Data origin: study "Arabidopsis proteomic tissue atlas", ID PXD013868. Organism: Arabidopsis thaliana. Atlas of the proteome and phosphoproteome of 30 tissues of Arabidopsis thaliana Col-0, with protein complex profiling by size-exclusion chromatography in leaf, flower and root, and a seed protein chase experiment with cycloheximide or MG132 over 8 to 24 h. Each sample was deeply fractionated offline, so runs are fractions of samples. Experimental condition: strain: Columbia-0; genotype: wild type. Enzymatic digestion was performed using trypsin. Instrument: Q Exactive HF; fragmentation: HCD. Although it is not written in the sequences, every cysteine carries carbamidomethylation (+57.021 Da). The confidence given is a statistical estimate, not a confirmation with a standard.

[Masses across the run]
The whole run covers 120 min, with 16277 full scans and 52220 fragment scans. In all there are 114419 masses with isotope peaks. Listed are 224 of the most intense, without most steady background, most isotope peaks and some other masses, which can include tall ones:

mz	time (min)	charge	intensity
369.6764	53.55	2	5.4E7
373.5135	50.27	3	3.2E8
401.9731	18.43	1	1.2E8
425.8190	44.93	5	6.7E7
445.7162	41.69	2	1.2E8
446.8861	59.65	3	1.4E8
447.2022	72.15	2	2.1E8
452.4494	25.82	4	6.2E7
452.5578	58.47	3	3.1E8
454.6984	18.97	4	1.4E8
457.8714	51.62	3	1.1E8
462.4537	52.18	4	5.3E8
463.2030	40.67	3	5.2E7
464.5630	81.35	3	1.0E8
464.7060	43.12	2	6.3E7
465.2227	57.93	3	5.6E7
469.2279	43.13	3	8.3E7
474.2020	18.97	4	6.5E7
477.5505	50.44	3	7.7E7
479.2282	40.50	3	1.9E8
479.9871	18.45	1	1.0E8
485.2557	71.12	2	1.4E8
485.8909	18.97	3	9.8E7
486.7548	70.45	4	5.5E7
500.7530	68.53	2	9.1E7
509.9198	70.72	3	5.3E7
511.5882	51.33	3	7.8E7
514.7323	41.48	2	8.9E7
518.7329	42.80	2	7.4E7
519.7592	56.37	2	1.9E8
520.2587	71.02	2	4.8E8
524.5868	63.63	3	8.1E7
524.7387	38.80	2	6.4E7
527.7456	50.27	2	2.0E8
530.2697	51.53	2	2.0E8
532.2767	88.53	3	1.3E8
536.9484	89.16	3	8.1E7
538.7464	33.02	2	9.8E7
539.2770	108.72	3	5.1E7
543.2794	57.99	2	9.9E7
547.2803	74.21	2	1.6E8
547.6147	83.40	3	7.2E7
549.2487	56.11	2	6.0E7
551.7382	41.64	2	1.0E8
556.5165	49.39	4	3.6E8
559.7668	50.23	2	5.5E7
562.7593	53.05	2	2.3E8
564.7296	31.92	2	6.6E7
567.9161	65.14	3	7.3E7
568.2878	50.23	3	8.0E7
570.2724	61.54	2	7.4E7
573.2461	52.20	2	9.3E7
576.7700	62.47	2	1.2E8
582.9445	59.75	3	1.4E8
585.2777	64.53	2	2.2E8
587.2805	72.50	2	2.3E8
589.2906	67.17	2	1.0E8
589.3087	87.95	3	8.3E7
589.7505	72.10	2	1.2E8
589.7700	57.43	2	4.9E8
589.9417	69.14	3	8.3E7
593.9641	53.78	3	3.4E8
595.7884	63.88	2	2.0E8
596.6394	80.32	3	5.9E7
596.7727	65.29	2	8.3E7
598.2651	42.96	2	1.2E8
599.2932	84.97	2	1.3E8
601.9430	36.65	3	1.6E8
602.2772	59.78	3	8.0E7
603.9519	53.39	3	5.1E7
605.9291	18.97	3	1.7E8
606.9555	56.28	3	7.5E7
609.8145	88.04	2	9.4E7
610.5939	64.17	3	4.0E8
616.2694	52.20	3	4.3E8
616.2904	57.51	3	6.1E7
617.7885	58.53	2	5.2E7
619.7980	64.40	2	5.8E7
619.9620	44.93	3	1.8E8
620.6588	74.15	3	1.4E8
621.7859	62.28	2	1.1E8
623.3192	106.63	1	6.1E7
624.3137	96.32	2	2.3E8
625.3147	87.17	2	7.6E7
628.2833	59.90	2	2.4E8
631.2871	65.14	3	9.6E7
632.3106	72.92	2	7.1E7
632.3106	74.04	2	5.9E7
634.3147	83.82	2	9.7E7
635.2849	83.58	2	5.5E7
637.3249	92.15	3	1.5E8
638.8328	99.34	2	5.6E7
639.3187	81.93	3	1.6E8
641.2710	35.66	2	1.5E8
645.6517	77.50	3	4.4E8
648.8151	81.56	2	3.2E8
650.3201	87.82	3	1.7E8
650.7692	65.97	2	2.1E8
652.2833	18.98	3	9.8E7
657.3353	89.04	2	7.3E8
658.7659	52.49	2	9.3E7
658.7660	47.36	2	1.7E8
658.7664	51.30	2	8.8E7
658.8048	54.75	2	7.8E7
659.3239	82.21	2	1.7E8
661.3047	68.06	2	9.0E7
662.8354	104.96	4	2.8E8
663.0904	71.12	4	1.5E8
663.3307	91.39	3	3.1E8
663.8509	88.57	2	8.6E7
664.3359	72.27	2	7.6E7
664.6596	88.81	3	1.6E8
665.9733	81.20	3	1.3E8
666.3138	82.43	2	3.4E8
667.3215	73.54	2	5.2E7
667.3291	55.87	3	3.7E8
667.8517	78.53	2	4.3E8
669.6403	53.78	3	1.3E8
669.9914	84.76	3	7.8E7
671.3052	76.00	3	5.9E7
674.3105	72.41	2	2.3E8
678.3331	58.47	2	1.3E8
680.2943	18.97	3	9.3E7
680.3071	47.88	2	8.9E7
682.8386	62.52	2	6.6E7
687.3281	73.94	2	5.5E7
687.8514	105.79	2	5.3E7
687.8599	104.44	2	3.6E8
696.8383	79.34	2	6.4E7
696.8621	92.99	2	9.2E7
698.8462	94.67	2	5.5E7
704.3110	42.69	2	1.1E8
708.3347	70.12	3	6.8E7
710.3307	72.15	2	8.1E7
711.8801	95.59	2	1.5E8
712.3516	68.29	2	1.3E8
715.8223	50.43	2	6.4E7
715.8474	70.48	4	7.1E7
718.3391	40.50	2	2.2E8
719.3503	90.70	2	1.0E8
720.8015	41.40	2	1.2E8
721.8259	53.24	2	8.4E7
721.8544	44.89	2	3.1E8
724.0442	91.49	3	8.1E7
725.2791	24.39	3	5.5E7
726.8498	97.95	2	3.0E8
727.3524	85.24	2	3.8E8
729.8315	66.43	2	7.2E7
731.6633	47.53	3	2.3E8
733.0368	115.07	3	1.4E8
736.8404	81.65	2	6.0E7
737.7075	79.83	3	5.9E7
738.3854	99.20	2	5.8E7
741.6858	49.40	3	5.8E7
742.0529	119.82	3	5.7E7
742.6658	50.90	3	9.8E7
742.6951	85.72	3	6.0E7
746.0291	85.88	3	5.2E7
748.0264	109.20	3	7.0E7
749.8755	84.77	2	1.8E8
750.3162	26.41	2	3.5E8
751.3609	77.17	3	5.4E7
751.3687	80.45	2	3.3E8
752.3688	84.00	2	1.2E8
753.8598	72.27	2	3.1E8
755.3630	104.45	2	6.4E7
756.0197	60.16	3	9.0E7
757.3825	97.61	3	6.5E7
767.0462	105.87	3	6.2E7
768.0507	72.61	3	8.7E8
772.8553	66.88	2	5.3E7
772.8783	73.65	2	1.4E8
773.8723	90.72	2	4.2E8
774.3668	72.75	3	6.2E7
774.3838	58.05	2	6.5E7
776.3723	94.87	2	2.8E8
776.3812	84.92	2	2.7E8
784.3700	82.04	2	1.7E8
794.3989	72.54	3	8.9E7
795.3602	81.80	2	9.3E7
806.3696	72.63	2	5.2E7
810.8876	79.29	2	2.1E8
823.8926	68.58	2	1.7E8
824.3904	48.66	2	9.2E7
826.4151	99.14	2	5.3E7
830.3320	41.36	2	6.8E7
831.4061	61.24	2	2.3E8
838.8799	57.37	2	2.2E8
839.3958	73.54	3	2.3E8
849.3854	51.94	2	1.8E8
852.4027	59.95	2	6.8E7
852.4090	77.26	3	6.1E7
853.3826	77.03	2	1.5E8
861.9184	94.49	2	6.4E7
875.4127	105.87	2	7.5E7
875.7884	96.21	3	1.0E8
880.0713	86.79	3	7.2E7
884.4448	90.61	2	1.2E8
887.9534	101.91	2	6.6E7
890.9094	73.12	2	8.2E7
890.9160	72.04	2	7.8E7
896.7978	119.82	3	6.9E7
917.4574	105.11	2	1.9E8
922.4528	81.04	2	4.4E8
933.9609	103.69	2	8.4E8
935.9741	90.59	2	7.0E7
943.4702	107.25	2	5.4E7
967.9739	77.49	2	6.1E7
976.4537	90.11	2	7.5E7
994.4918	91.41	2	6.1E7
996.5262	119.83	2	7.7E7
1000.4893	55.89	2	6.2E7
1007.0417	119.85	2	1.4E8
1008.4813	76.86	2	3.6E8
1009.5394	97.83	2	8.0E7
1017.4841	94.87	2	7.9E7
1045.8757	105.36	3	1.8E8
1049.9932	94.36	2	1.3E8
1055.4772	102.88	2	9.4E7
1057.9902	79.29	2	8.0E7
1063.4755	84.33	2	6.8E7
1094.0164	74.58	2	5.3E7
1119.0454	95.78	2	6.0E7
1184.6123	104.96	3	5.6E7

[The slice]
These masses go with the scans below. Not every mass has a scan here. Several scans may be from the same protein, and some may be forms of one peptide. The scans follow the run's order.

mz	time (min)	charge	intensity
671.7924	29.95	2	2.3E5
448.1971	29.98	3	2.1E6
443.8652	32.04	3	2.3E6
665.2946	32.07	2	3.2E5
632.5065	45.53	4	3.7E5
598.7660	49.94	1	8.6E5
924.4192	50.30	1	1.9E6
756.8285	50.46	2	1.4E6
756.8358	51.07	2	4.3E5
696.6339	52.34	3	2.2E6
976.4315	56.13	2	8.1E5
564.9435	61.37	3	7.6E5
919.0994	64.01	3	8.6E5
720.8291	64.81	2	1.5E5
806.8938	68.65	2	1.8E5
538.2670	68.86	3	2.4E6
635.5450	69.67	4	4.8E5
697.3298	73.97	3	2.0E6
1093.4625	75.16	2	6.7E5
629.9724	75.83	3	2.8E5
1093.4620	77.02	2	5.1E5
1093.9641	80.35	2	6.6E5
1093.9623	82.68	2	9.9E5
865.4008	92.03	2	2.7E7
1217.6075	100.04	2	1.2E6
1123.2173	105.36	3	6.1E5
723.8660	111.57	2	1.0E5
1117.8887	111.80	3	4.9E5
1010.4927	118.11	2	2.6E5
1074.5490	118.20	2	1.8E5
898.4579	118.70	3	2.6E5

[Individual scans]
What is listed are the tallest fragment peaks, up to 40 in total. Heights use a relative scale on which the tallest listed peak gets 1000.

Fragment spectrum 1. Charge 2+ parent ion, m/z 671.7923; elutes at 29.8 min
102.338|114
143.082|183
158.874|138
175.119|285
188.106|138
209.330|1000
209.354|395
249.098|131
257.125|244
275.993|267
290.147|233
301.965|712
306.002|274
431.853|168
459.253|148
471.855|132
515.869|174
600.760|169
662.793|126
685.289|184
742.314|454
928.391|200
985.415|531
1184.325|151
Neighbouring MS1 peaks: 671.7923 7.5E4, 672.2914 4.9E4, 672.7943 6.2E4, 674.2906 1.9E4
Hits:
1. AANTGWGHEEDR, 99%
Source protein: Zinc finger CCCH domain-containing protein 42 (At3g47120, Q9SD61)
Annotated peaks: 143.082 is b2, 175.119 is y1, 257.125 is b3, 290.147 is y2, 600.760 is y10^2, 662.793 is p-H2O^2, 685.289 is y5, 742.314 is y6, 928.391 is y7, 985.415 is y8

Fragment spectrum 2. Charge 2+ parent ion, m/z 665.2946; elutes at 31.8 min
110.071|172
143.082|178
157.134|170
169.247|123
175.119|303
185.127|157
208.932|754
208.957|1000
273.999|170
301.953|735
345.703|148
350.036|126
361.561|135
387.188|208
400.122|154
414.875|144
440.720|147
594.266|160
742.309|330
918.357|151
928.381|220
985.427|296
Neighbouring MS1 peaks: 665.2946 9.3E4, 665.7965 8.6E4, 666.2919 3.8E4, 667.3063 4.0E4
Hits:
1. AATTGWGHEEDR, 90%
Source protein: Zinc finger CCCH domain-containing protein 42 (At3g47120, Q9SD61)
Annotated peaks: 110.071 is imm(H), 143.082 is b2, 175.119 is y1, 594.266 is y10^2, 742.309 is y6, 928.381 is y7, 985.427 is y8

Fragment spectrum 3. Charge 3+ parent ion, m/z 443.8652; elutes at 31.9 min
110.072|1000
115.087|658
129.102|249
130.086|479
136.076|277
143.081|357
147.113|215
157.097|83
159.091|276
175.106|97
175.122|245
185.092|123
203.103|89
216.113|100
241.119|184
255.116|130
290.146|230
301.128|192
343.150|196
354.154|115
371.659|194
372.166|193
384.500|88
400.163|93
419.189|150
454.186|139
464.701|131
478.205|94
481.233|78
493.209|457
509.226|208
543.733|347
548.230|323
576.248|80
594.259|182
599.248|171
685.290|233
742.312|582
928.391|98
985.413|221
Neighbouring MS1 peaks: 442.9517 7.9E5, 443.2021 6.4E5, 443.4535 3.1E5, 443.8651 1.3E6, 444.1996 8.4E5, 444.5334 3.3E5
The same neutral mass as scan 2, at another charge and at about the same time. Shared peaks include scan 2's b2, y1, y6, y7, y8 and y10^2.
Hits:
1. AATTGWGHEEDR, 99%
Source protein: Zinc finger CCCH domain-containing protein 42 (At3g47120, Q9SD61)
Annotated peaks: 110.072 is imm(H), 115.087 is a2, 143.081 is b2, 159.091 is imm(W), 175.106 is internal-TT-CO, 175.122 is y1, 185.092 is internal-TT-H2O, 203.103 is internal-TT, 290.146 is y2, 301.128 is internal-GWG, 343.150 is y5^2, 371.659 is y6^2, 419.189 is y3, 464.701 is y7^2, 493.209 is y8^2, 543.733 is y9^2, 548.230 is y4, 594.259 is y10^2, 685.290 is y5, 742.312 is y6, 928.391 is y7, 985.413 is y8

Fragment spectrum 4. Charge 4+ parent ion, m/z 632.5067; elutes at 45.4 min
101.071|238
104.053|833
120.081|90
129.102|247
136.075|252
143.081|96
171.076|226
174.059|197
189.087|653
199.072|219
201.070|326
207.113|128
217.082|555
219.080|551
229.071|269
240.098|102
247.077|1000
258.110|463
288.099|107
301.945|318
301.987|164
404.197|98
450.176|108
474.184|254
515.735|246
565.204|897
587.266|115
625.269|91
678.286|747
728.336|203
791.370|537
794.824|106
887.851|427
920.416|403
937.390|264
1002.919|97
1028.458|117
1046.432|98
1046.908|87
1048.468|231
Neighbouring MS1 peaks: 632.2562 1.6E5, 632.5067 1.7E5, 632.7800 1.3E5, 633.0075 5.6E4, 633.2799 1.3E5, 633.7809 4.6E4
Hits:
1. MDTSSMVGESHEEDNEGMRPCK as its M+1 isotope, 90%
Source protein: tRNA (adenine(58)-N(1))-methyltransferase (T15N1_90, Q9LYK0)
Annotated peaks: 104.053 is imm(M), 129.102 is y1-H2O, 219.080 is a2, 247.077 is b2, 404.197 is y3, 625.269 is y16^3, 794.824 is y13^2, 887.851 is y15^2, 937.390 is y16^2, 1002.919 is y17^2, 1046.432 is y18^2

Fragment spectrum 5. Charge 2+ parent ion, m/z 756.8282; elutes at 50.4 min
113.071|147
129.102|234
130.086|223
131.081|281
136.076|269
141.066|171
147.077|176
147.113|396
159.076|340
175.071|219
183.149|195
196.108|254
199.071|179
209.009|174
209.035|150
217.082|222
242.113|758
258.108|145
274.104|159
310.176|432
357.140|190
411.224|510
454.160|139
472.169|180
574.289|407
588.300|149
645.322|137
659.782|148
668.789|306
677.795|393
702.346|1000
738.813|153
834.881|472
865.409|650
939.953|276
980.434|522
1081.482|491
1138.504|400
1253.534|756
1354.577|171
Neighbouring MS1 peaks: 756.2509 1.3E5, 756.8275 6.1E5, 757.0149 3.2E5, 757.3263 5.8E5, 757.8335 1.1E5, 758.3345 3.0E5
Hits:
1. GTTN[Deamidated]GTDYGAYTYK, 99%
Source protein: GDP-mannose 3,5-epimerase (At5g28840, Q93VR3)
Annotated peaks: 129.102 is y1-H2O, 130.086 is y1-NH3, 131.081 is a2, 136.076 is imm(Y), 141.066 is b2-H2O, 147.113 is y1, 159.076 is b2, 199.071 is internal-TN[Deamidated]-H2O, 217.082 is internal-TN[Deamidated], 242.113 is b3-H2O, 274.104 is internal-TN[Deamidated]G, 310.176 is y2, 357.140 is b4-H2O, 411.224 is y3, 574.289 is y4, 645.322 is y5, 668.789 is y12-H2O^2, 677.795 is y12^2, 702.346 is y6, 865.409 is y7, 980.434 is y8, 1081.482 is y9, 1138.504 is y10, 1253.534 is y11, 1354.577 is y12

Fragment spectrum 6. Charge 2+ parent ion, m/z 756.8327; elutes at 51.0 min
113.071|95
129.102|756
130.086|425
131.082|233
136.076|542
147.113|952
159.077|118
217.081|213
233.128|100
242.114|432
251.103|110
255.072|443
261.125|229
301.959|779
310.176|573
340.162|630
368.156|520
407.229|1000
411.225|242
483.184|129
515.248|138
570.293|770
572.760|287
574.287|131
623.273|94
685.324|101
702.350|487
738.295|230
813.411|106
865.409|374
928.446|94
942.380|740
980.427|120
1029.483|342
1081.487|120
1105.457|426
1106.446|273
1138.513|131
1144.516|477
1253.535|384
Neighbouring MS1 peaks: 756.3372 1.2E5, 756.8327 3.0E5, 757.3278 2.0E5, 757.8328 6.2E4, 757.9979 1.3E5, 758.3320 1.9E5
The same precursor as scan 5. Shared peaks include scan 5's y2, y3, y4, y6, y7, y9, y10 and y11.
Hits:
1. GTTN[Deamidated]GTDYGAYTYK, 90%
Source protein: GDP-mannose 3,5-epimerase (At5g28840, Q93VR3)
Annotated peaks: 129.102 is y1-H2O, 130.086 is y1-NH3, 131.082 is a2, 136.076 is imm(Y), 147.113 is y1, 159.077 is b2, 242.114 is b3-H2O, 310.176 is y2, 411.225 is y3, 574.287 is y4, 685.324 is y6-NH3, 702.350 is y6, 865.409 is y7, 1081.487 is y9, 1138.513 is y10, 1253.535 is y11

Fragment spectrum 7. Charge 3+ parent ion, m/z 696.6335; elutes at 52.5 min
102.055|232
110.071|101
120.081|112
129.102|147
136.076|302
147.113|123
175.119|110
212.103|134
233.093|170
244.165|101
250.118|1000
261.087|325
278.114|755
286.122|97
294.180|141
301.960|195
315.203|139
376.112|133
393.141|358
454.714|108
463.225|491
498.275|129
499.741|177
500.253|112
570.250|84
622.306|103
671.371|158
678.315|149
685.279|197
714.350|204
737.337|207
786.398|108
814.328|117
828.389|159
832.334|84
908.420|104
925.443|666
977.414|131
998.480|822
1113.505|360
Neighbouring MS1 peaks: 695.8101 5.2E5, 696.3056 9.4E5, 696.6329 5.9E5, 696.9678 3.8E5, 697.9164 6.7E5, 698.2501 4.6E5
Hits:
1. ESKNEDEESNPNSEGFFK as its M+1 isotope, 85%
Source protein: Phosphatidylinositol 4-kinase beta 1 (PI4KB1, Q9FMJ0)
Annotated peaks: 102.055 is a1, 120.081 is imm(F), 129.102 is y1-H2O, 147.113 is y1, 286.122 is b5-NH3^2, 294.180 is y2, 454.714 is y8-NH3^2, 463.225 is y8^2, 498.275 is y4, 570.250 is b5-H2O, 685.279 is b6-H2O, 714.350 is y6, 814.328 is b7-H2O, 828.389 is y7, 832.334 is b7, 908.420 is y8-NH3, 925.443 is y8

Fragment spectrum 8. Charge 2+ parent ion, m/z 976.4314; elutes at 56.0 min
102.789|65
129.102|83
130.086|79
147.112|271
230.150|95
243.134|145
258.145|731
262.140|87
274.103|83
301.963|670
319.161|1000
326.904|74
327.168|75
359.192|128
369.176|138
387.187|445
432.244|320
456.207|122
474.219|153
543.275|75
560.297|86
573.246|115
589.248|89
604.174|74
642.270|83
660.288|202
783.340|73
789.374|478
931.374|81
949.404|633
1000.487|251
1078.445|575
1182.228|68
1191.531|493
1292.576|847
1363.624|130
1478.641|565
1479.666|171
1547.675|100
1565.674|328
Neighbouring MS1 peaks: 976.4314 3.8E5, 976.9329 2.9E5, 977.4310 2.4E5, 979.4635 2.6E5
Hits:
1. SGIESN[Deamidated]ATLECGGDQIGDK, 99%
Source protein: Aldehyde dehydrogenase family 2 member B4, mitochondrial (ALDH2B4, Q9SU63)
Annotated peaks: 129.102 is y1-H2O, 130.086 is y1-NH3, 147.112 is y1, 230.150 is a3, 243.134 is internal-IE, 258.145 is b3, 262.140 is y2, 274.103 is internal-SN[Deamidated]A, 319.161 is y3, 359.192 is a4, 369.176 is b4-H2O, 387.187 is b4, 432.244 is y4, 456.207 is b5-H2O, 474.219 is b5, 543.275 is y5-NH3, 589.248 is b6, 642.270 is b7-H2O, 660.288 is b7, 783.340 is y15^2, 789.374 is y8, 949.404 is y9, 1078.445 is y10, 1191.531 is y11, 1292.576 is y12, 1363.624 is y13, 1478.641 is y14, 1547.675 is y15-H2O, 1565.674 is y15

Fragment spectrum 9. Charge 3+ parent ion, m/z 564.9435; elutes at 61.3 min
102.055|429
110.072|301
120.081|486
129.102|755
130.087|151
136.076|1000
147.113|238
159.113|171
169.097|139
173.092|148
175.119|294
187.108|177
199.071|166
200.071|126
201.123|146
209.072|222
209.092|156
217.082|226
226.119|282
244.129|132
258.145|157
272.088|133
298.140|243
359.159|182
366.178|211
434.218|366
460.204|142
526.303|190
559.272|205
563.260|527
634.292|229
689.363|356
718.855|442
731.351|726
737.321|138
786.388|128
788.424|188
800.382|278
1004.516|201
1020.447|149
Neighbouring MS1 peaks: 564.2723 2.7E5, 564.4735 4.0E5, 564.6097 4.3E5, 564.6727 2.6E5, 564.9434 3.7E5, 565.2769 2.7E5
Hits:
1. DKDTVESEVYHLEK as its M+1 isotope, 99%
Source protein: WEB family protein At4g27595, chloroplastic (At4g27595, F4JJP1)
Annotated peaks: 102.055 is imm(E), 110.072 is imm(H), 129.102 is y1-H2O, 130.087 is y1-NH3, 136.076 is imm(Y), 147.113 is y1, 226.119 is b2-H2O, 244.129 is b2, 258.145 is y2-H2O, 359.159 is b3, 460.204 is b4, 526.303 is y4, 559.272 is b5, 689.363 is y5, 788.424 is y6, 1004.516 is y8

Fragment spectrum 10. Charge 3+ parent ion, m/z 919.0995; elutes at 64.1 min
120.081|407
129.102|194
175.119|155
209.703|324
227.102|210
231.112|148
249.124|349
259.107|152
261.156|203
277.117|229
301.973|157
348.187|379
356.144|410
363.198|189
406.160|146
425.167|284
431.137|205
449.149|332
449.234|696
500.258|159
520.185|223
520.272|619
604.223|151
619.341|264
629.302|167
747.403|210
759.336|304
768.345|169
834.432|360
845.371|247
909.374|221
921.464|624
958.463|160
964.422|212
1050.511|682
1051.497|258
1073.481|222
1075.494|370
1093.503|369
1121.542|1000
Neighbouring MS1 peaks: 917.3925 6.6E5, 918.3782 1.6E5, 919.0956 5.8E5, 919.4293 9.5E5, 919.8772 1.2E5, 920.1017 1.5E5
Hits:
1. EFESELKTEPEESVAESSQVATSNK, 99%
Source protein: Sec-independent protein translocase protein TATA, chloroplastic (TATA, Q9LKU2)
Annotated peaks: 120.081 is imm(F), 129.102 is y1-H2O, 227.102 is internal-EP, 249.124 is a2, 259.107 is b2-H2O, 261.156 is y2, 277.117 is b2, 348.187 is y3, 356.144 is internal-EPE, 406.160 is b3, 449.234 is y4, 520.272 is y5, 604.223 is b5-H2O, 619.341 is y6, 747.403 is y7, 759.336 is b13-H2O^2, 768.345 is b13^2, 834.432 is y8, 921.464 is y9, 1050.511 is y10, 1075.494 is b9-H2O, 1093.503 is b9, 1121.542 is y11

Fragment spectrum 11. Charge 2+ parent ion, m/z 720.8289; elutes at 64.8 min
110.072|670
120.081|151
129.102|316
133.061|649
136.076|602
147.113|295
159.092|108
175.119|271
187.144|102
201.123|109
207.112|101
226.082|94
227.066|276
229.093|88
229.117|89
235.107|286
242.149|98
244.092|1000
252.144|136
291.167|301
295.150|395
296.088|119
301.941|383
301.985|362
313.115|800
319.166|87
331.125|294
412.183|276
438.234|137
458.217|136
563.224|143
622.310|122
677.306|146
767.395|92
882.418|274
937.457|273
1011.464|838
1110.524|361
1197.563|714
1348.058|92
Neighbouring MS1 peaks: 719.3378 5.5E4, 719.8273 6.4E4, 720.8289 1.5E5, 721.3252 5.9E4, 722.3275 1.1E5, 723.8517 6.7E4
Hits:
1. DQSVEDSELFGSK, 99%
Source protein: Phosphatidylinositol 4-kinase beta 1 (PI4KB1, Q9FMJ0)
Annotated peaks: 120.081 is imm(F), 129.102 is y1-H2O, 147.113 is y1, 201.123 is internal-VE-CO, 226.082 is b2-H2O, 227.066 is b2-NH3, 229.117 is internal-VE, 244.092 is b2, 291.167 is y3, 313.115 is b3-H2O, 331.125 is b3, 412.183 is b4-H2O, 438.234 is y4, 767.395 is y7, 882.418 is y8, 1011.464 is y9, 1110.524 is y10, 1197.563 is y11

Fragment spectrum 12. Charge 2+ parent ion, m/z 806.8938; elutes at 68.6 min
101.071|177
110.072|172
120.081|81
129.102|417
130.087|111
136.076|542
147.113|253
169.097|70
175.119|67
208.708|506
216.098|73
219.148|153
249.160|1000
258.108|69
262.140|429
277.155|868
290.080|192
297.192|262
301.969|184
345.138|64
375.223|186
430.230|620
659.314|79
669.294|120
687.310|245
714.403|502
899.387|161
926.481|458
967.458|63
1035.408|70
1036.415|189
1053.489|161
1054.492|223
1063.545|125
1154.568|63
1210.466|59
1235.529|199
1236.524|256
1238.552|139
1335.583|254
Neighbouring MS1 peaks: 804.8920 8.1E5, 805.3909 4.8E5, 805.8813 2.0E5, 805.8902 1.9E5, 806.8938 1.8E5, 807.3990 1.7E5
Hits:
1. VFDSTHPDPLELDK, 90%
Source protein: Protein EMSY-LIKE 1 (EML1, Q9C7C4)
Annotated peaks: 110.072 is imm(H), 120.081 is imm(F), 129.102 is y1-H2O, 130.087 is y1-NH3, 147.113 is y1, 219.148 is a2, 262.140 is y2, 375.223 is y3, 659.314 is a6, 669.294 is b6-H2O, 687.310 is b6, 714.403 is y6, 899.387 is b8, 926.481 is y8, 1063.545 is y9

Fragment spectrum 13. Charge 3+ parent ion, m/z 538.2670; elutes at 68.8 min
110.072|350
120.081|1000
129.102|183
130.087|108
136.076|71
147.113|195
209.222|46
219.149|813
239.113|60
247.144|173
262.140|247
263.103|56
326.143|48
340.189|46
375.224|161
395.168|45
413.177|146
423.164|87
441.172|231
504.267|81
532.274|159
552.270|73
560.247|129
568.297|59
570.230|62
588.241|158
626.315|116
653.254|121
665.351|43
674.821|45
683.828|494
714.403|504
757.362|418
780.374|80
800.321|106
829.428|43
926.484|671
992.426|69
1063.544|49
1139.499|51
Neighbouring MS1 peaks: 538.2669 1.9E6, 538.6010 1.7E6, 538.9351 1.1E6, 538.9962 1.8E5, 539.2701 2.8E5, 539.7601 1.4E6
Same neutral mass as scan 12, in a different charge state and at about the same time. The peaks in common include that scan's y1, y2, y3, y6, y8 and y9.
Hits:
1. VFDSTHPDPLELDK, 99%
Source protein: Protein EMSY-LIKE 1 (EML1, Q9C7C4)
Annotated peaks: 110.072 is imm(H), 120.081 is imm(F), 129.102 is y1-H2O, 130.087 is y1-NH3, 147.113 is y1, 219.149 is a2, 239.113 is internal-TH, 247.144 is b2, 262.140 is y2, 263.103 is internal-FD, 326.143 is internal-STH, 340.189 is internal-PLE, 375.224 is y3, 441.172 is internal-DSTH, 504.267 is y4, 532.274 is y9^2, 552.270 is internal-PDPLE, 568.297 is internal-PLELD, 626.315 is y11^2, 665.351 is internal-PDPLEL, 674.821 is y12-H2O^2, 683.828 is y12^2, 714.403 is y6, 757.362 is y13^2, 829.428 is y7, 926.484 is y8, 1063.544 is y9

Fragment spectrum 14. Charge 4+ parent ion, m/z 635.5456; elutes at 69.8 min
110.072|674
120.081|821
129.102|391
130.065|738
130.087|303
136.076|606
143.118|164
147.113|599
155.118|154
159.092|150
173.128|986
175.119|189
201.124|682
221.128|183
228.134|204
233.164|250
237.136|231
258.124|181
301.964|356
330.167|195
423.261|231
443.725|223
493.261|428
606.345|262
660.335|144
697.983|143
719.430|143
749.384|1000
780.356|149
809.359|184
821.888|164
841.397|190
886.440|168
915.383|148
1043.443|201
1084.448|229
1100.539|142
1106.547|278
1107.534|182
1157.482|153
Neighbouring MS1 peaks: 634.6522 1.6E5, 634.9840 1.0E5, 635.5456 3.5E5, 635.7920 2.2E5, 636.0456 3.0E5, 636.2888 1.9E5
Hits:
1. LSTFYHDCQSTVDVHPNDYIK, 90%
Source protein: non-specific serine/threonine protein kinase (AN1_LOCUS23967, A0A654G643)
Annotated peaks: 110.072 is imm(H), 120.081 is imm(F), 129.102 is y1-H2O, 130.087 is y1-NH3, 136.076 is imm(Y), 147.113 is y1, 173.128 is a2, 201.124 is b2, 237.136 is internal-VH, 423.261 is y3, 443.725 is y7^2, 493.261 is y8^2, 749.384 is y6, 780.356 is y19^3, 809.359 is y20^3, 886.440 is y7, 1100.539 is y9

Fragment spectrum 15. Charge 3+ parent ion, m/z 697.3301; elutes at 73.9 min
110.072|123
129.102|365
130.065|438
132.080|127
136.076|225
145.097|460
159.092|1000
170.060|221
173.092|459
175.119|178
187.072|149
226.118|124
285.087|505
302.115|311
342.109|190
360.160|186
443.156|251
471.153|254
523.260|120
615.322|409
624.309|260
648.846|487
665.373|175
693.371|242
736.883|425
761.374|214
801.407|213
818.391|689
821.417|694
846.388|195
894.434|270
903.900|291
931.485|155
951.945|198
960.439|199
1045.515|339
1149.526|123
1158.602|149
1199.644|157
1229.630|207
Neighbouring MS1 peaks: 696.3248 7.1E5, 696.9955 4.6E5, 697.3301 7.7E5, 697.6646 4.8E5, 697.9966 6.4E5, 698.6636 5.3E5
Hits:
1. WDGEESGVALNIGHGSASFR as its M+1 isotope, 99%
Source protein: Protein EMSY-LIKE 1 (EML1, Q9C7C4)
Annotated peaks: 110.072 is imm(H), 159.092 is imm(W), 175.119 is y1, 187.072 is internal-GE, 302.115 is b2, 523.260 is y10^2, 615.322 is y12^2, 624.309 is y6, 693.371 is y14^2, 736.883 is y15^2, 761.374 is y7, 801.407 is y16^2, 818.391 is y8, 894.434 is y18^2, 931.485 is y9, 951.945 is y19^2, 1045.515 is y10, 1158.602 is y11, 1229.630 is y12

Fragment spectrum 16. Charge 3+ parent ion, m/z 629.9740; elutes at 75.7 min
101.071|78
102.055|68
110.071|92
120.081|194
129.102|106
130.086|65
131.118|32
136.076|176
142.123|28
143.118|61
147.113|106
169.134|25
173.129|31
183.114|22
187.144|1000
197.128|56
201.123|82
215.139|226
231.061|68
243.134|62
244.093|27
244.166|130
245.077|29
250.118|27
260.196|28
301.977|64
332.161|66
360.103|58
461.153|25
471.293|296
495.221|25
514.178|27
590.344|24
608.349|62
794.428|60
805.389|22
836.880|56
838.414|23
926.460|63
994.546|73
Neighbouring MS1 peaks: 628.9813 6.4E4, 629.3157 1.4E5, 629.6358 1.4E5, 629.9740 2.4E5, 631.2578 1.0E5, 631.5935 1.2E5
Hits:
1. TIDDETAM[Oxidation]SLWHPNLK as its M+1 isotope, 75%
2. TMDDKTAMSLWHPNLK, 10%
Different peptides fit this precursor.
Source protein: Probable fructokinase-2 (At1g06030, Q9LNE3) (or a close relative), if the peptide is right
Annotated peaks, assuming the first: 102.055 is imm(E), 110.071 is imm(H), 129.102 is y1-H2O, 130.086 is y1-NH3, 147.113 is y1, 173.129 is internal-SL-CO, 183.114 is internal-SL-H2O, 187.144 is a2, 197.128 is b2-H2O, 201.123 is internal-SL, 215.139 is b2, 231.061 is internal-DD, 245.077 is internal-DE, 260.196 is y2, 360.103 is internal-DDE, 461.153 is internal-DDET, 471.293 is y4, 608.349 is y5, 794.428 is y6, 836.880 is y14^2, 994.546 is y8

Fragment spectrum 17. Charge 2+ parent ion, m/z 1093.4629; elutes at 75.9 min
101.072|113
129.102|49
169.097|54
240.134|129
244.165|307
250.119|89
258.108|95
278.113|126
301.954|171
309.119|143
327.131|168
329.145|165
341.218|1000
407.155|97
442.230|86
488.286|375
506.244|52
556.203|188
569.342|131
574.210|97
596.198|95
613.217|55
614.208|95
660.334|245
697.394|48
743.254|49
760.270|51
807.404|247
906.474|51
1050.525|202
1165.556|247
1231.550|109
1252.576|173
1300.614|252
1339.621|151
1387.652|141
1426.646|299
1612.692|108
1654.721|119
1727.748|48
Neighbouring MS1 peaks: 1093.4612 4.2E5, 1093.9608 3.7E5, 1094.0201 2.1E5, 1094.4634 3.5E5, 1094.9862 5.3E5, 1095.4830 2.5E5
Hits:
1. ESQNDGESSSNGSVFGDFPPK as its M+1 isotope, 70%
2. ESENDGESSSNGSVFGDFPPK, 20%
Different peptides fit this precursor.
Source protein: Beta-ketoacyl-[acyl-carrier-protein] synthase III, chloroplastic (At1g62640, P49243), if the peptide is right
Annotated peaks, assuming the first: 101.072 is imm(Q), 129.102 is y1-H2O, 244.165 is y2, 327.131 is b3-H2O, 341.218 is y3, 488.286 is y4, 556.203 is b5-H2O, 574.210 is b5, 613.217 is b6-H2O, 614.208 is b6-NH3, 660.334 is y6, 743.254 is b7-NH3, 760.270 is b7, 807.404 is y7, 906.474 is y8, 1050.525 is y10

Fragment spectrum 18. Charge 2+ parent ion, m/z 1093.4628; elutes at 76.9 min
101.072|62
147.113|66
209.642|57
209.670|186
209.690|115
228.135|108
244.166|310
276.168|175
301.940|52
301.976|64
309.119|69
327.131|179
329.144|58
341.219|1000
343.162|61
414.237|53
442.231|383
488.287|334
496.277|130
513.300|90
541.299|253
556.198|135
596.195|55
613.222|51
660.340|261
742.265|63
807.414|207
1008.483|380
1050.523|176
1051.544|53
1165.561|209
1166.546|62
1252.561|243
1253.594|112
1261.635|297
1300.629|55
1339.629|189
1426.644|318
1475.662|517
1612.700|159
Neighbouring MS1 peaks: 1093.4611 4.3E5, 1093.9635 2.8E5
Hits:
1. ESQNDGESSSNGSVFGDFPPK as its M+1 isotope, 80%
2. ESENDGESSSNGSVFGDFPPK, 5%
Different peptides fit this precursor.
Source protein: Beta-ketoacyl-[acyl-carrier-protein] synthase III, chloroplastic (At1g62640, P49243), if the peptide is right
Annotated peaks, assuming the first: 101.072 is imm(Q), 147.113 is y1, 244.166 is y2, 327.131 is b3-H2O, 341.219 is y3, 488.287 is y4, 556.198 is b5-H2O, 613.222 is b6-H2O, 660.340 is y6, 742.265 is b7-H2O, 807.414 is y7, 1050.523 is y10

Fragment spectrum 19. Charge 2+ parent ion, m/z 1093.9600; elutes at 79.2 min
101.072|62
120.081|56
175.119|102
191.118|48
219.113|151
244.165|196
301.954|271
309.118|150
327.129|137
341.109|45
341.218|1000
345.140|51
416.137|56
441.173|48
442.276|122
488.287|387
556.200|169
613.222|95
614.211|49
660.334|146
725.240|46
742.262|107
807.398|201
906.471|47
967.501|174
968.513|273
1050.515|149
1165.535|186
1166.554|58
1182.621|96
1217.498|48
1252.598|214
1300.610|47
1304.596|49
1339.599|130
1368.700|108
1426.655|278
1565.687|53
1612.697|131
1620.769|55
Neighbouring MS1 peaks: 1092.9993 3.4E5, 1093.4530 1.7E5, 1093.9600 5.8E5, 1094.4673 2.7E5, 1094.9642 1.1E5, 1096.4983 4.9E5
Hits:
1. ESENDGESSSN[Deamidated]GSVFGDFPPK, 98%
Source protein: Beta-ketoacyl-[acyl-carrier-protein] synthase III, chloroplastic (At1g62640, P49243) (or a close relative)
Annotated peaks: 120.081 is imm(F), 244.165 is y2, 341.218 is y3, 416.137 is internal-ENDG, 488.287 is y4, 614.211 is b6-H2O, 660.334 is y6, 807.398 is y7, 906.471 is y8, 1050.515 is y10, 1165.535 is y11, 1252.598 is y12, 1339.599 is y13, 1426.655 is y14, 1612.697 is y16

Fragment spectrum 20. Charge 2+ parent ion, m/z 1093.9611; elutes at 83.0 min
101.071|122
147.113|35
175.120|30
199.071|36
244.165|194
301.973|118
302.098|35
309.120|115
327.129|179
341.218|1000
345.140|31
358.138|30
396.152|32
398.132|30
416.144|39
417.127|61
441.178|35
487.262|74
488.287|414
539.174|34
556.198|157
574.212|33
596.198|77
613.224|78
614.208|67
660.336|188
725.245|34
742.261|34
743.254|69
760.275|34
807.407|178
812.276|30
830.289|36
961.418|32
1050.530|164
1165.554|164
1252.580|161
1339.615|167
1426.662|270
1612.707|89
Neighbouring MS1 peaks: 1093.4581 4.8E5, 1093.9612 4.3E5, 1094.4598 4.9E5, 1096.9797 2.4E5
Same precursor as scan 19, but 4 min later. Shared peaks include that scan's y6, y7, y10, y11, y12, y13, y14 and y16.
Hits:
1. ESENDGESSSN[Deamidated]GSVFGDFPPK, 99%
Source protein: Beta-ketoacyl-[acyl-carrier-protein] synthase III, chloroplastic (At1g62640, P49243) (or a close relative)
Annotated peaks: 147.113 is y1, 199.071 is b2-H2O, 244.165 is y2, 302.098 is internal-DGE, 341.218 is y3, 416.144 is internal-ENDG, 488.287 is y4, 614.208 is b6-H2O, 660.336 is y6, 743.254 is b7-H2O, 807.407 is y7, 830.289 is b8-H2O, 1050.530 is y10, 1165.554 is y11, 1252.580 is y12, 1339.615 is y13, 1426.662 is y14, 1612.707 is y16

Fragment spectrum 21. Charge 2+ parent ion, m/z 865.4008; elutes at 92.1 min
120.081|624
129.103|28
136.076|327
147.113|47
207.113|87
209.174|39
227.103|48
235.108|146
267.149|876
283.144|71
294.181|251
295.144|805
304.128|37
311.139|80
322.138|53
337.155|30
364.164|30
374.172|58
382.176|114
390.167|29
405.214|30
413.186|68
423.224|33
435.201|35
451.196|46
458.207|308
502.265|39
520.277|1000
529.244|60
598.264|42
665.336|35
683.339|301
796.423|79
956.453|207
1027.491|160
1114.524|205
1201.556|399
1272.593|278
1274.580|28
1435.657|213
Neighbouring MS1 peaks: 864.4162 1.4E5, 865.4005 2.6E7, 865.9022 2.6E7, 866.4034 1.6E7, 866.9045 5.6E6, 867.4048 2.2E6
Hits:
1. FFYASSACIYPEFK, 99%
Source protein: GDP-mannose 3,5-epimerase (At5g28840, Q93VR3)
Annotated peaks: 120.081 is imm(F), 129.103 is y1-H2O, 136.076 is imm(Y), 147.113 is y1, 207.113 is internal-YA-CO, 227.103 is internal-PE, 235.108 is internal-YA, 267.149 is a2, 283.144 is internal-FY-CO, 294.181 is y2, 295.144 is b2, 304.128 is internal-YAS-H2O, 311.139 is internal-FY, 322.138 is internal-YAS, 374.172 is internal-PEF, 382.176 is internal-FYA, 390.167 is internal-YPE, 405.214 is y3-H2O, 423.224 is y3, 458.207 is b3, 502.265 is y4-H2O, 520.277 is y4, 529.244 is b4, 598.264 is b5-H2O, 683.339 is y5, 796.423 is y6, 956.453 is y7, 1027.491 is y8, 1114.524 is y9, 1201.556 is y10, 1272.593 is y11, 1435.657 is y12

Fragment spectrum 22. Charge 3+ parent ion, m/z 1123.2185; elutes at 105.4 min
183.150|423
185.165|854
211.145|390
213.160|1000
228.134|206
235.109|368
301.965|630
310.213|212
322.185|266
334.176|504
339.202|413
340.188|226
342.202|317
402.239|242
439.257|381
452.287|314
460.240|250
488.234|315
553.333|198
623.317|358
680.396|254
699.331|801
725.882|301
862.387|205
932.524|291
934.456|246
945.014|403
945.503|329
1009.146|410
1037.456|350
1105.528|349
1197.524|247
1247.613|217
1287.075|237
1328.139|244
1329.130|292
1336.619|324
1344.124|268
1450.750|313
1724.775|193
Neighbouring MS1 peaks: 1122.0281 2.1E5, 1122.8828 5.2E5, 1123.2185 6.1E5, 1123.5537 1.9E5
Hits:
1. VLEPLGAITSGSQFLEPDGM[Oxidation]FPNHIPNPEDK as its M+2 isotope, 85%
Source protein: phosphoglucomutase (alpha-D-glucose-1,6-bisphosphate-dependent) (C24_LOCUS22422, A0A5S9Y593)
Annotated peaks: 185.165 is a2, 213.160 is b2, 339.202 is internal-PLGA, 340.188 is internal-LEP, 342.202 is b3, 439.257 is b4, 452.287 is internal-PLGAI, 488.234 is y4, 553.333 is internal-PLGAIT, 680.396 is b7, 699.331 is y6, 862.387 is y15^2, 1287.075 is y23^2

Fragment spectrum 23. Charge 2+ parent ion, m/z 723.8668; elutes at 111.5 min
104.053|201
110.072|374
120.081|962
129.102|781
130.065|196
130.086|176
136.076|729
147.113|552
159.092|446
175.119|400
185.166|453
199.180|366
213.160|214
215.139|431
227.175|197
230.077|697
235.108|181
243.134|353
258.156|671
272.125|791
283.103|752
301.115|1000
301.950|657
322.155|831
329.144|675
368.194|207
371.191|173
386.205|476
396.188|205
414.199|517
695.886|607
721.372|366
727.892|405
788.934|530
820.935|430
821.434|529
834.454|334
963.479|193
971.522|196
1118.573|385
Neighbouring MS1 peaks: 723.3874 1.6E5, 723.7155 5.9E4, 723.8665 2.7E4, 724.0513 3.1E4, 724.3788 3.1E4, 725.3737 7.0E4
Hits:
1. NDVFHLLSGMWK, 99%
Source protein: Transcription factor TGA2 (TGA2, P43273) (or a close relative)
Annotated peaks: 104.053 is imm(M), 110.072 is imm(H), 120.081 is imm(F), 129.102 is y1-H2O, 130.086 is y1-NH3, 147.113 is y1, 159.092 is imm(W), 230.077 is b2, 329.144 is b3, 721.372 is y6, 821.434 is b7-H2O, 834.454 is y7, 971.522 is y8, 1118.573 is y9

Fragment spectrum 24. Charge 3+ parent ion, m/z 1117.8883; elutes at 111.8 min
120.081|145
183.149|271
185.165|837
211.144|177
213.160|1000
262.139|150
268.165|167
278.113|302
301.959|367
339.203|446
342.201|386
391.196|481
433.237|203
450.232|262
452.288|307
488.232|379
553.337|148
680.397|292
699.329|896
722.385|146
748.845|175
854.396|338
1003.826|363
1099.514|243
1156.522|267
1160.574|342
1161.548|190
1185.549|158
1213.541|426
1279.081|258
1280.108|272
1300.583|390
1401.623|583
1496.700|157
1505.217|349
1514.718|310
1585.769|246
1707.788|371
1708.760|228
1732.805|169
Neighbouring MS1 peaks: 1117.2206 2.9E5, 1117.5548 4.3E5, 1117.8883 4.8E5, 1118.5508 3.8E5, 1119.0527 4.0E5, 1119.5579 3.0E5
Hits:
1. VLEPLGAITSGSQFLEPDGMFPNHIPNPEDK as its M+2 isotope, 80%
2. VLEPLGAITSGSQFLEPDGMFPN[Deamidated]HIPNPEDK as its M+1 isotope, 5%
Deamidation and a 13C precursor both add about 1 Da.
Source protein: phosphoglucomutase (alpha-D-glucose-1,6-bisphosphate-dependent) (C24_LOCUS22422, A0A5S9Y593)
Annotated peaks, assuming the first: 120.081 is imm(F), 183.149 is internal-PL-CO, 185.165 is a2, 211.144 is internal-PL, 213.160 is b2, 262.139 is y2, 268.165 is internal-PLG, 339.203 is internal-PLGA, 342.201 is b3, 452.288 is internal-PLGAI, 488.232 is y4, 553.337 is internal-PLGAIT, 680.397 is b7, 699.329 is y6, 854.396 is y15^2, 1156.522 is y20^2, 1160.574 is y10, 1279.081 is y23^2, 1707.788 is y15

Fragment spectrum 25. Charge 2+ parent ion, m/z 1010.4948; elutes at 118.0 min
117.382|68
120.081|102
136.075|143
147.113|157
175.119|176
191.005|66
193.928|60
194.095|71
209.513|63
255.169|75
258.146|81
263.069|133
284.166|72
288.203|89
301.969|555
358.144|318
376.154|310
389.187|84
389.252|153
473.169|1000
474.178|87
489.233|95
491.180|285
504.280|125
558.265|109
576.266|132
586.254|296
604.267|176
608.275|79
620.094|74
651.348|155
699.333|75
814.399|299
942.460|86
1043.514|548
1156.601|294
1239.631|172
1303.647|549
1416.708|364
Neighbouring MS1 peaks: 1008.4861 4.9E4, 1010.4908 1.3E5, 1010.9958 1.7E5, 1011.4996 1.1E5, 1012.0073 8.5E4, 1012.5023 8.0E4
Hits:
1. EVM[Oxidation]DLIM[Oxidation]ITQYFDTIR, 99%
Source protein: Hypersensitive-induced response protein 4 (HIR4, Q9FHM7)
Annotated peaks: 120.081 is imm(F), 136.075 is imm(Y), 175.119 is y1, 263.069 is internal-M[Oxidation]D, 288.203 is y2, 358.144 is b3-H2O, 376.154 is b3, 389.252 is y3, 473.169 is b4-H2O, 491.180 is b4, 504.280 is y4, 576.266 is a5, 586.254 is b5-H2O, 604.267 is b5, 651.348 is y5, 699.333 is b6-H2O, 814.399 is y6, 942.460 is y7, 1043.514 is y8, 1156.601 is y9, 1239.631 is y10-CH4SO, 1303.647 is y10, 1416.708 is y11

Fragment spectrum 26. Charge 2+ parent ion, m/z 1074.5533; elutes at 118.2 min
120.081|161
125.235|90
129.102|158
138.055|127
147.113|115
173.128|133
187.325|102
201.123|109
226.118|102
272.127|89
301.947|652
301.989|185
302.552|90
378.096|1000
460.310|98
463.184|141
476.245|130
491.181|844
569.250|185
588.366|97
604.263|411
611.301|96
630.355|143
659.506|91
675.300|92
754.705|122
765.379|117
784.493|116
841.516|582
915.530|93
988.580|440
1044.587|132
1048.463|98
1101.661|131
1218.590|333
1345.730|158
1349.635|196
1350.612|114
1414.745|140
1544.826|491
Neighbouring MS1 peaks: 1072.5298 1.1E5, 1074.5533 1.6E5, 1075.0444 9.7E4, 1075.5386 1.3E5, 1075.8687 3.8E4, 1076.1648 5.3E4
Hits:
1. DDM[Oxidation]LIAQDEIFGPVQSILK, 99%
Source protein: Aldehyde dehydrogenase family 2 member B4, mitochondrial (ALDH2B4, Q9SU63)
Annotated peaks: 120.081 is imm(F), 129.102 is y1-H2O, 147.113 is y1, 173.128 is internal-SI-CO, 201.123 is internal-SI, 378.096 is b3, 460.310 is y4, 463.184 is a4, 491.181 is b4, 588.366 is y5, 604.263 is b5, 611.301 is b6-CH4SO, 675.300 is b6, 784.493 is y7, 841.516 is y8, 988.580 is y9, 1101.661 is y10, 1345.730 is y12, 1544.826 is y14

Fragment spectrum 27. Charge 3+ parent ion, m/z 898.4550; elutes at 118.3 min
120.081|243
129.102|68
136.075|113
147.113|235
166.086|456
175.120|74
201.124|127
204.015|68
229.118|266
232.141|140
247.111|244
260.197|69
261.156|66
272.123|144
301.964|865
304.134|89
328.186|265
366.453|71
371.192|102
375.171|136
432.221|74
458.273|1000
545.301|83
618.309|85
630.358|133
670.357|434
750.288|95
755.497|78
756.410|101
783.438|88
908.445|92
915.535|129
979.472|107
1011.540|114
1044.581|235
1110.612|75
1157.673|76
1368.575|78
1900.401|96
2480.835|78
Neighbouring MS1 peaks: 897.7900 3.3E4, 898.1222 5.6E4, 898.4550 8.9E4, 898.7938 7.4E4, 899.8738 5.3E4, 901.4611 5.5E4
Hits:
1. VM[Oxidation]GAYGYSIEHILMVDIIPDPSVR as its M+2 isotope, 90%
Source protein: Hypersensitive-induced response protein 4 (HIR4, Q9FHM7)
Annotated peaks: 136.075 is imm(Y), 175.120 is y1, 247.111 is b2, 304.134 is b3, 328.186 is internal-VDI, 375.171 is b4, 458.273 is y4, 670.357 is y6, 783.438 is y7, 1011.540 is y9, 1110.612 is y10

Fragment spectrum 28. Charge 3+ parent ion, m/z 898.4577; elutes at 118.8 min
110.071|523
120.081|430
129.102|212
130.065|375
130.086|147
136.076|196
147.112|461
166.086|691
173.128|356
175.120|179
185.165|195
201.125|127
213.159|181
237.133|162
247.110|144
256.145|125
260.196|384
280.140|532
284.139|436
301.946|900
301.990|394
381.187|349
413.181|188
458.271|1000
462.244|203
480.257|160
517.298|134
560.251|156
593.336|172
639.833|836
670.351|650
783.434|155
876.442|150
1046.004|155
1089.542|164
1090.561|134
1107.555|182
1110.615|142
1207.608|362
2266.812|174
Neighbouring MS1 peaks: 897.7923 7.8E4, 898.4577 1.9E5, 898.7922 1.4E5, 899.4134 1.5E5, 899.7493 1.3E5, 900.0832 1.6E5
Hits:
1. VM[Oxidation]GAYGYSIEHILMVDIIPDPSVR as its M+2 isotope, 65%
2. VMGAYGYSIEHILM[Oxidation]VDIIPDPSVR as its M+2 isotope, 25%
These differ only in where the modification sits.
Source protein: Hypersensitive-induced response protein 4 (HIR4, Q9FHM7)
Annotated peaks, assuming the first: 110.071 is imm(H), 136.076 is imm(Y), 175.120 is y1, 247.110 is b2, 458.271 is y4, 670.351 is y6, 783.434 is y7, 1110.615 is y10

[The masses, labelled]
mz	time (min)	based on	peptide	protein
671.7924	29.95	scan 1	AANTGWGHEEDR	At3g47120
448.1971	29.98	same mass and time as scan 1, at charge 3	AANTGWGHEEDR	At3g47120
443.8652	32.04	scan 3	AATTGWGHEEDR	At3g47120
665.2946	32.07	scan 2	AATTGWGHEEDR	At3g47120
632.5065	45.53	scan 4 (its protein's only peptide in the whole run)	MDTSSMVGESHEEDNEGMRPCK as its M+1 isotope	tRNA (adenine(58)-N(1))-methyltransferase (Q9LYK0) (rests on one peptide)
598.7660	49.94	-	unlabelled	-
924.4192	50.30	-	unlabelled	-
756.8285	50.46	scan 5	GTTN[Deamidated]GTDYGAYTYK	At5g28840
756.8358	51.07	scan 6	GTTN[Deamidated]GTDYGAYTYK	At5g28840
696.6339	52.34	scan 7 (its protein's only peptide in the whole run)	ESKNEDEESNPNSEGFFK as its M+1 isotope	PI4KB1 (rests on one peptide)
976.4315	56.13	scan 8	SGIESN[Deamidated]ATLECGGDQIGDK	ALDH2B4
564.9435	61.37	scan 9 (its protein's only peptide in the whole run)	DKDTVESEVYHLEK as its M+1 isotope	At4g27595 (rests on one peptide)
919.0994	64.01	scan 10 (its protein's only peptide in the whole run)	EFESELKTEPEESVAESSQVATSNK	TATA (rests on one peptide)
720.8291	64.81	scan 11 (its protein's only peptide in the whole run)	DQSVEDSELFGSK	PI4KB1 (rests on one peptide)
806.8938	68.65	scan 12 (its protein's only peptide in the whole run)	VFDSTHPDPLELDK	EML1 (rests on one peptide)
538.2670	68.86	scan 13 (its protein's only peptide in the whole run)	VFDSTHPDPLELDK	EML1 (rests on one peptide)
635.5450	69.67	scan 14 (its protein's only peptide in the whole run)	LSTFYHDCQSTVDVHPNDYIK	non-specific serine/threonine protein kinase (A0A654G643) (rests on one peptide)
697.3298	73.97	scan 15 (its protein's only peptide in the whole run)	WDGEESGVALNIGHGSASFR as its M+1 isotope	EML1 (rests on one peptide)
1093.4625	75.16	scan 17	ESQNDGESSSNGSVFGDFPPK as its M+1 isotope (uncertain)	At1g62640, if the peptide is right
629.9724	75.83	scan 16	TIDDETAM[Oxidation]SLWHPNLK as its M+1 isotope (uncertain)	At1g06030 (or a close relative), if the peptide is right
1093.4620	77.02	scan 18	ESQNDGESSSNGSVFGDFPPK as its M+1 isotope (uncertain)	At1g62640, if the peptide is right
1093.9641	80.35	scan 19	ESENDGESSSN[Deamidated]GSVFGDFPPK	At1g62640 (or a close relative)
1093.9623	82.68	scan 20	ESENDGESSSN[Deamidated]GSVFGDFPPK	At1g62640 (or a close relative)
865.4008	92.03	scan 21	FFYASSACIYPEFK	At5g28840
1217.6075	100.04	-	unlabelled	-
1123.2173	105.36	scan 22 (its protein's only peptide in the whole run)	VLEPLGAITSGSQFLEPDGM[Oxidation]FPNHIPNPEDK as its M+2 isotope	phosphoglucomutase (alpha-D-glucose-1,6-bisphosphate-dependent) (A0A5S9Y593) (rests on one peptide)
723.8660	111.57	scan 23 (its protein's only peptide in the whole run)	NDVFHLLSGMWK	TGA2 (or a close relative) (rests on one peptide)
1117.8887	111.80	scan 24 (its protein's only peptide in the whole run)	VLEPLGAITSGSQFLEPDGMFPNHIPNPEDK as its M+2 isotope (uncertain)	phosphoglucomutase (alpha-D-glucose-1,6-bisphosphate-dependent) (A0A5S9Y593) (rests on one peptide)
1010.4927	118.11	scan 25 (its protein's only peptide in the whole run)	EVM[Oxidation]DLIM[Oxidation]ITQYFDTIR	HIR4 (rests on one peptide)
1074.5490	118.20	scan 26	DDM[Oxidation]LIAQDEIFGPVQSILK	ALDH2B4
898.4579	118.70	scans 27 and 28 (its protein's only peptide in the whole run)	VM[Oxidation]GAYGYSIEHILMVDIIPDPSVR as its M+2 isotope	HIR4 (rests on one peptide)

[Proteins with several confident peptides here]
- Scans 1, 2 and 3: 2 peptides of Zinc finger CCCH domain-containing protein 42 (At3g47120, Q9SD61). These scans cover residues 159-170 and 209-220 of its 352 residues.
- Scans 5, 6 and 21: 2 peptides of GDP-mannose 3,5-epimerase (At5g28840, Q93VR3). These scans cover residues 2-15 and 138-151 of its 377 residues.
- Scans 7 and 11: 2 peptides of Phosphatidylinositol 4-kinase beta 1 (PI4KB1, Q9FMJ0). These scans cover residues 343-360 and 503-515 of its 1121 residues.
- Scans 8 and 26: 2 peptides of Aldehyde dehydrogenase family 2 member B4, mitochondrial (ALDH2B4, Q9SU63). These scans cover residues 396-414 and 428-446 of its 538 residues.
- Scans 12, 13 and 15: 2 peptides of Protein EMSY-LIKE 1 (EML1, Q9C7C4). These scans cover residues 194-213 and 272-285 of its 327 residues.
- Scans 25, 27 and 28: 2 peptides of Hypersensitive-induced response protein 4 (HIR4, Q9FHM7). These scans cover residues 137-160 and 234-249 of its 292 residues.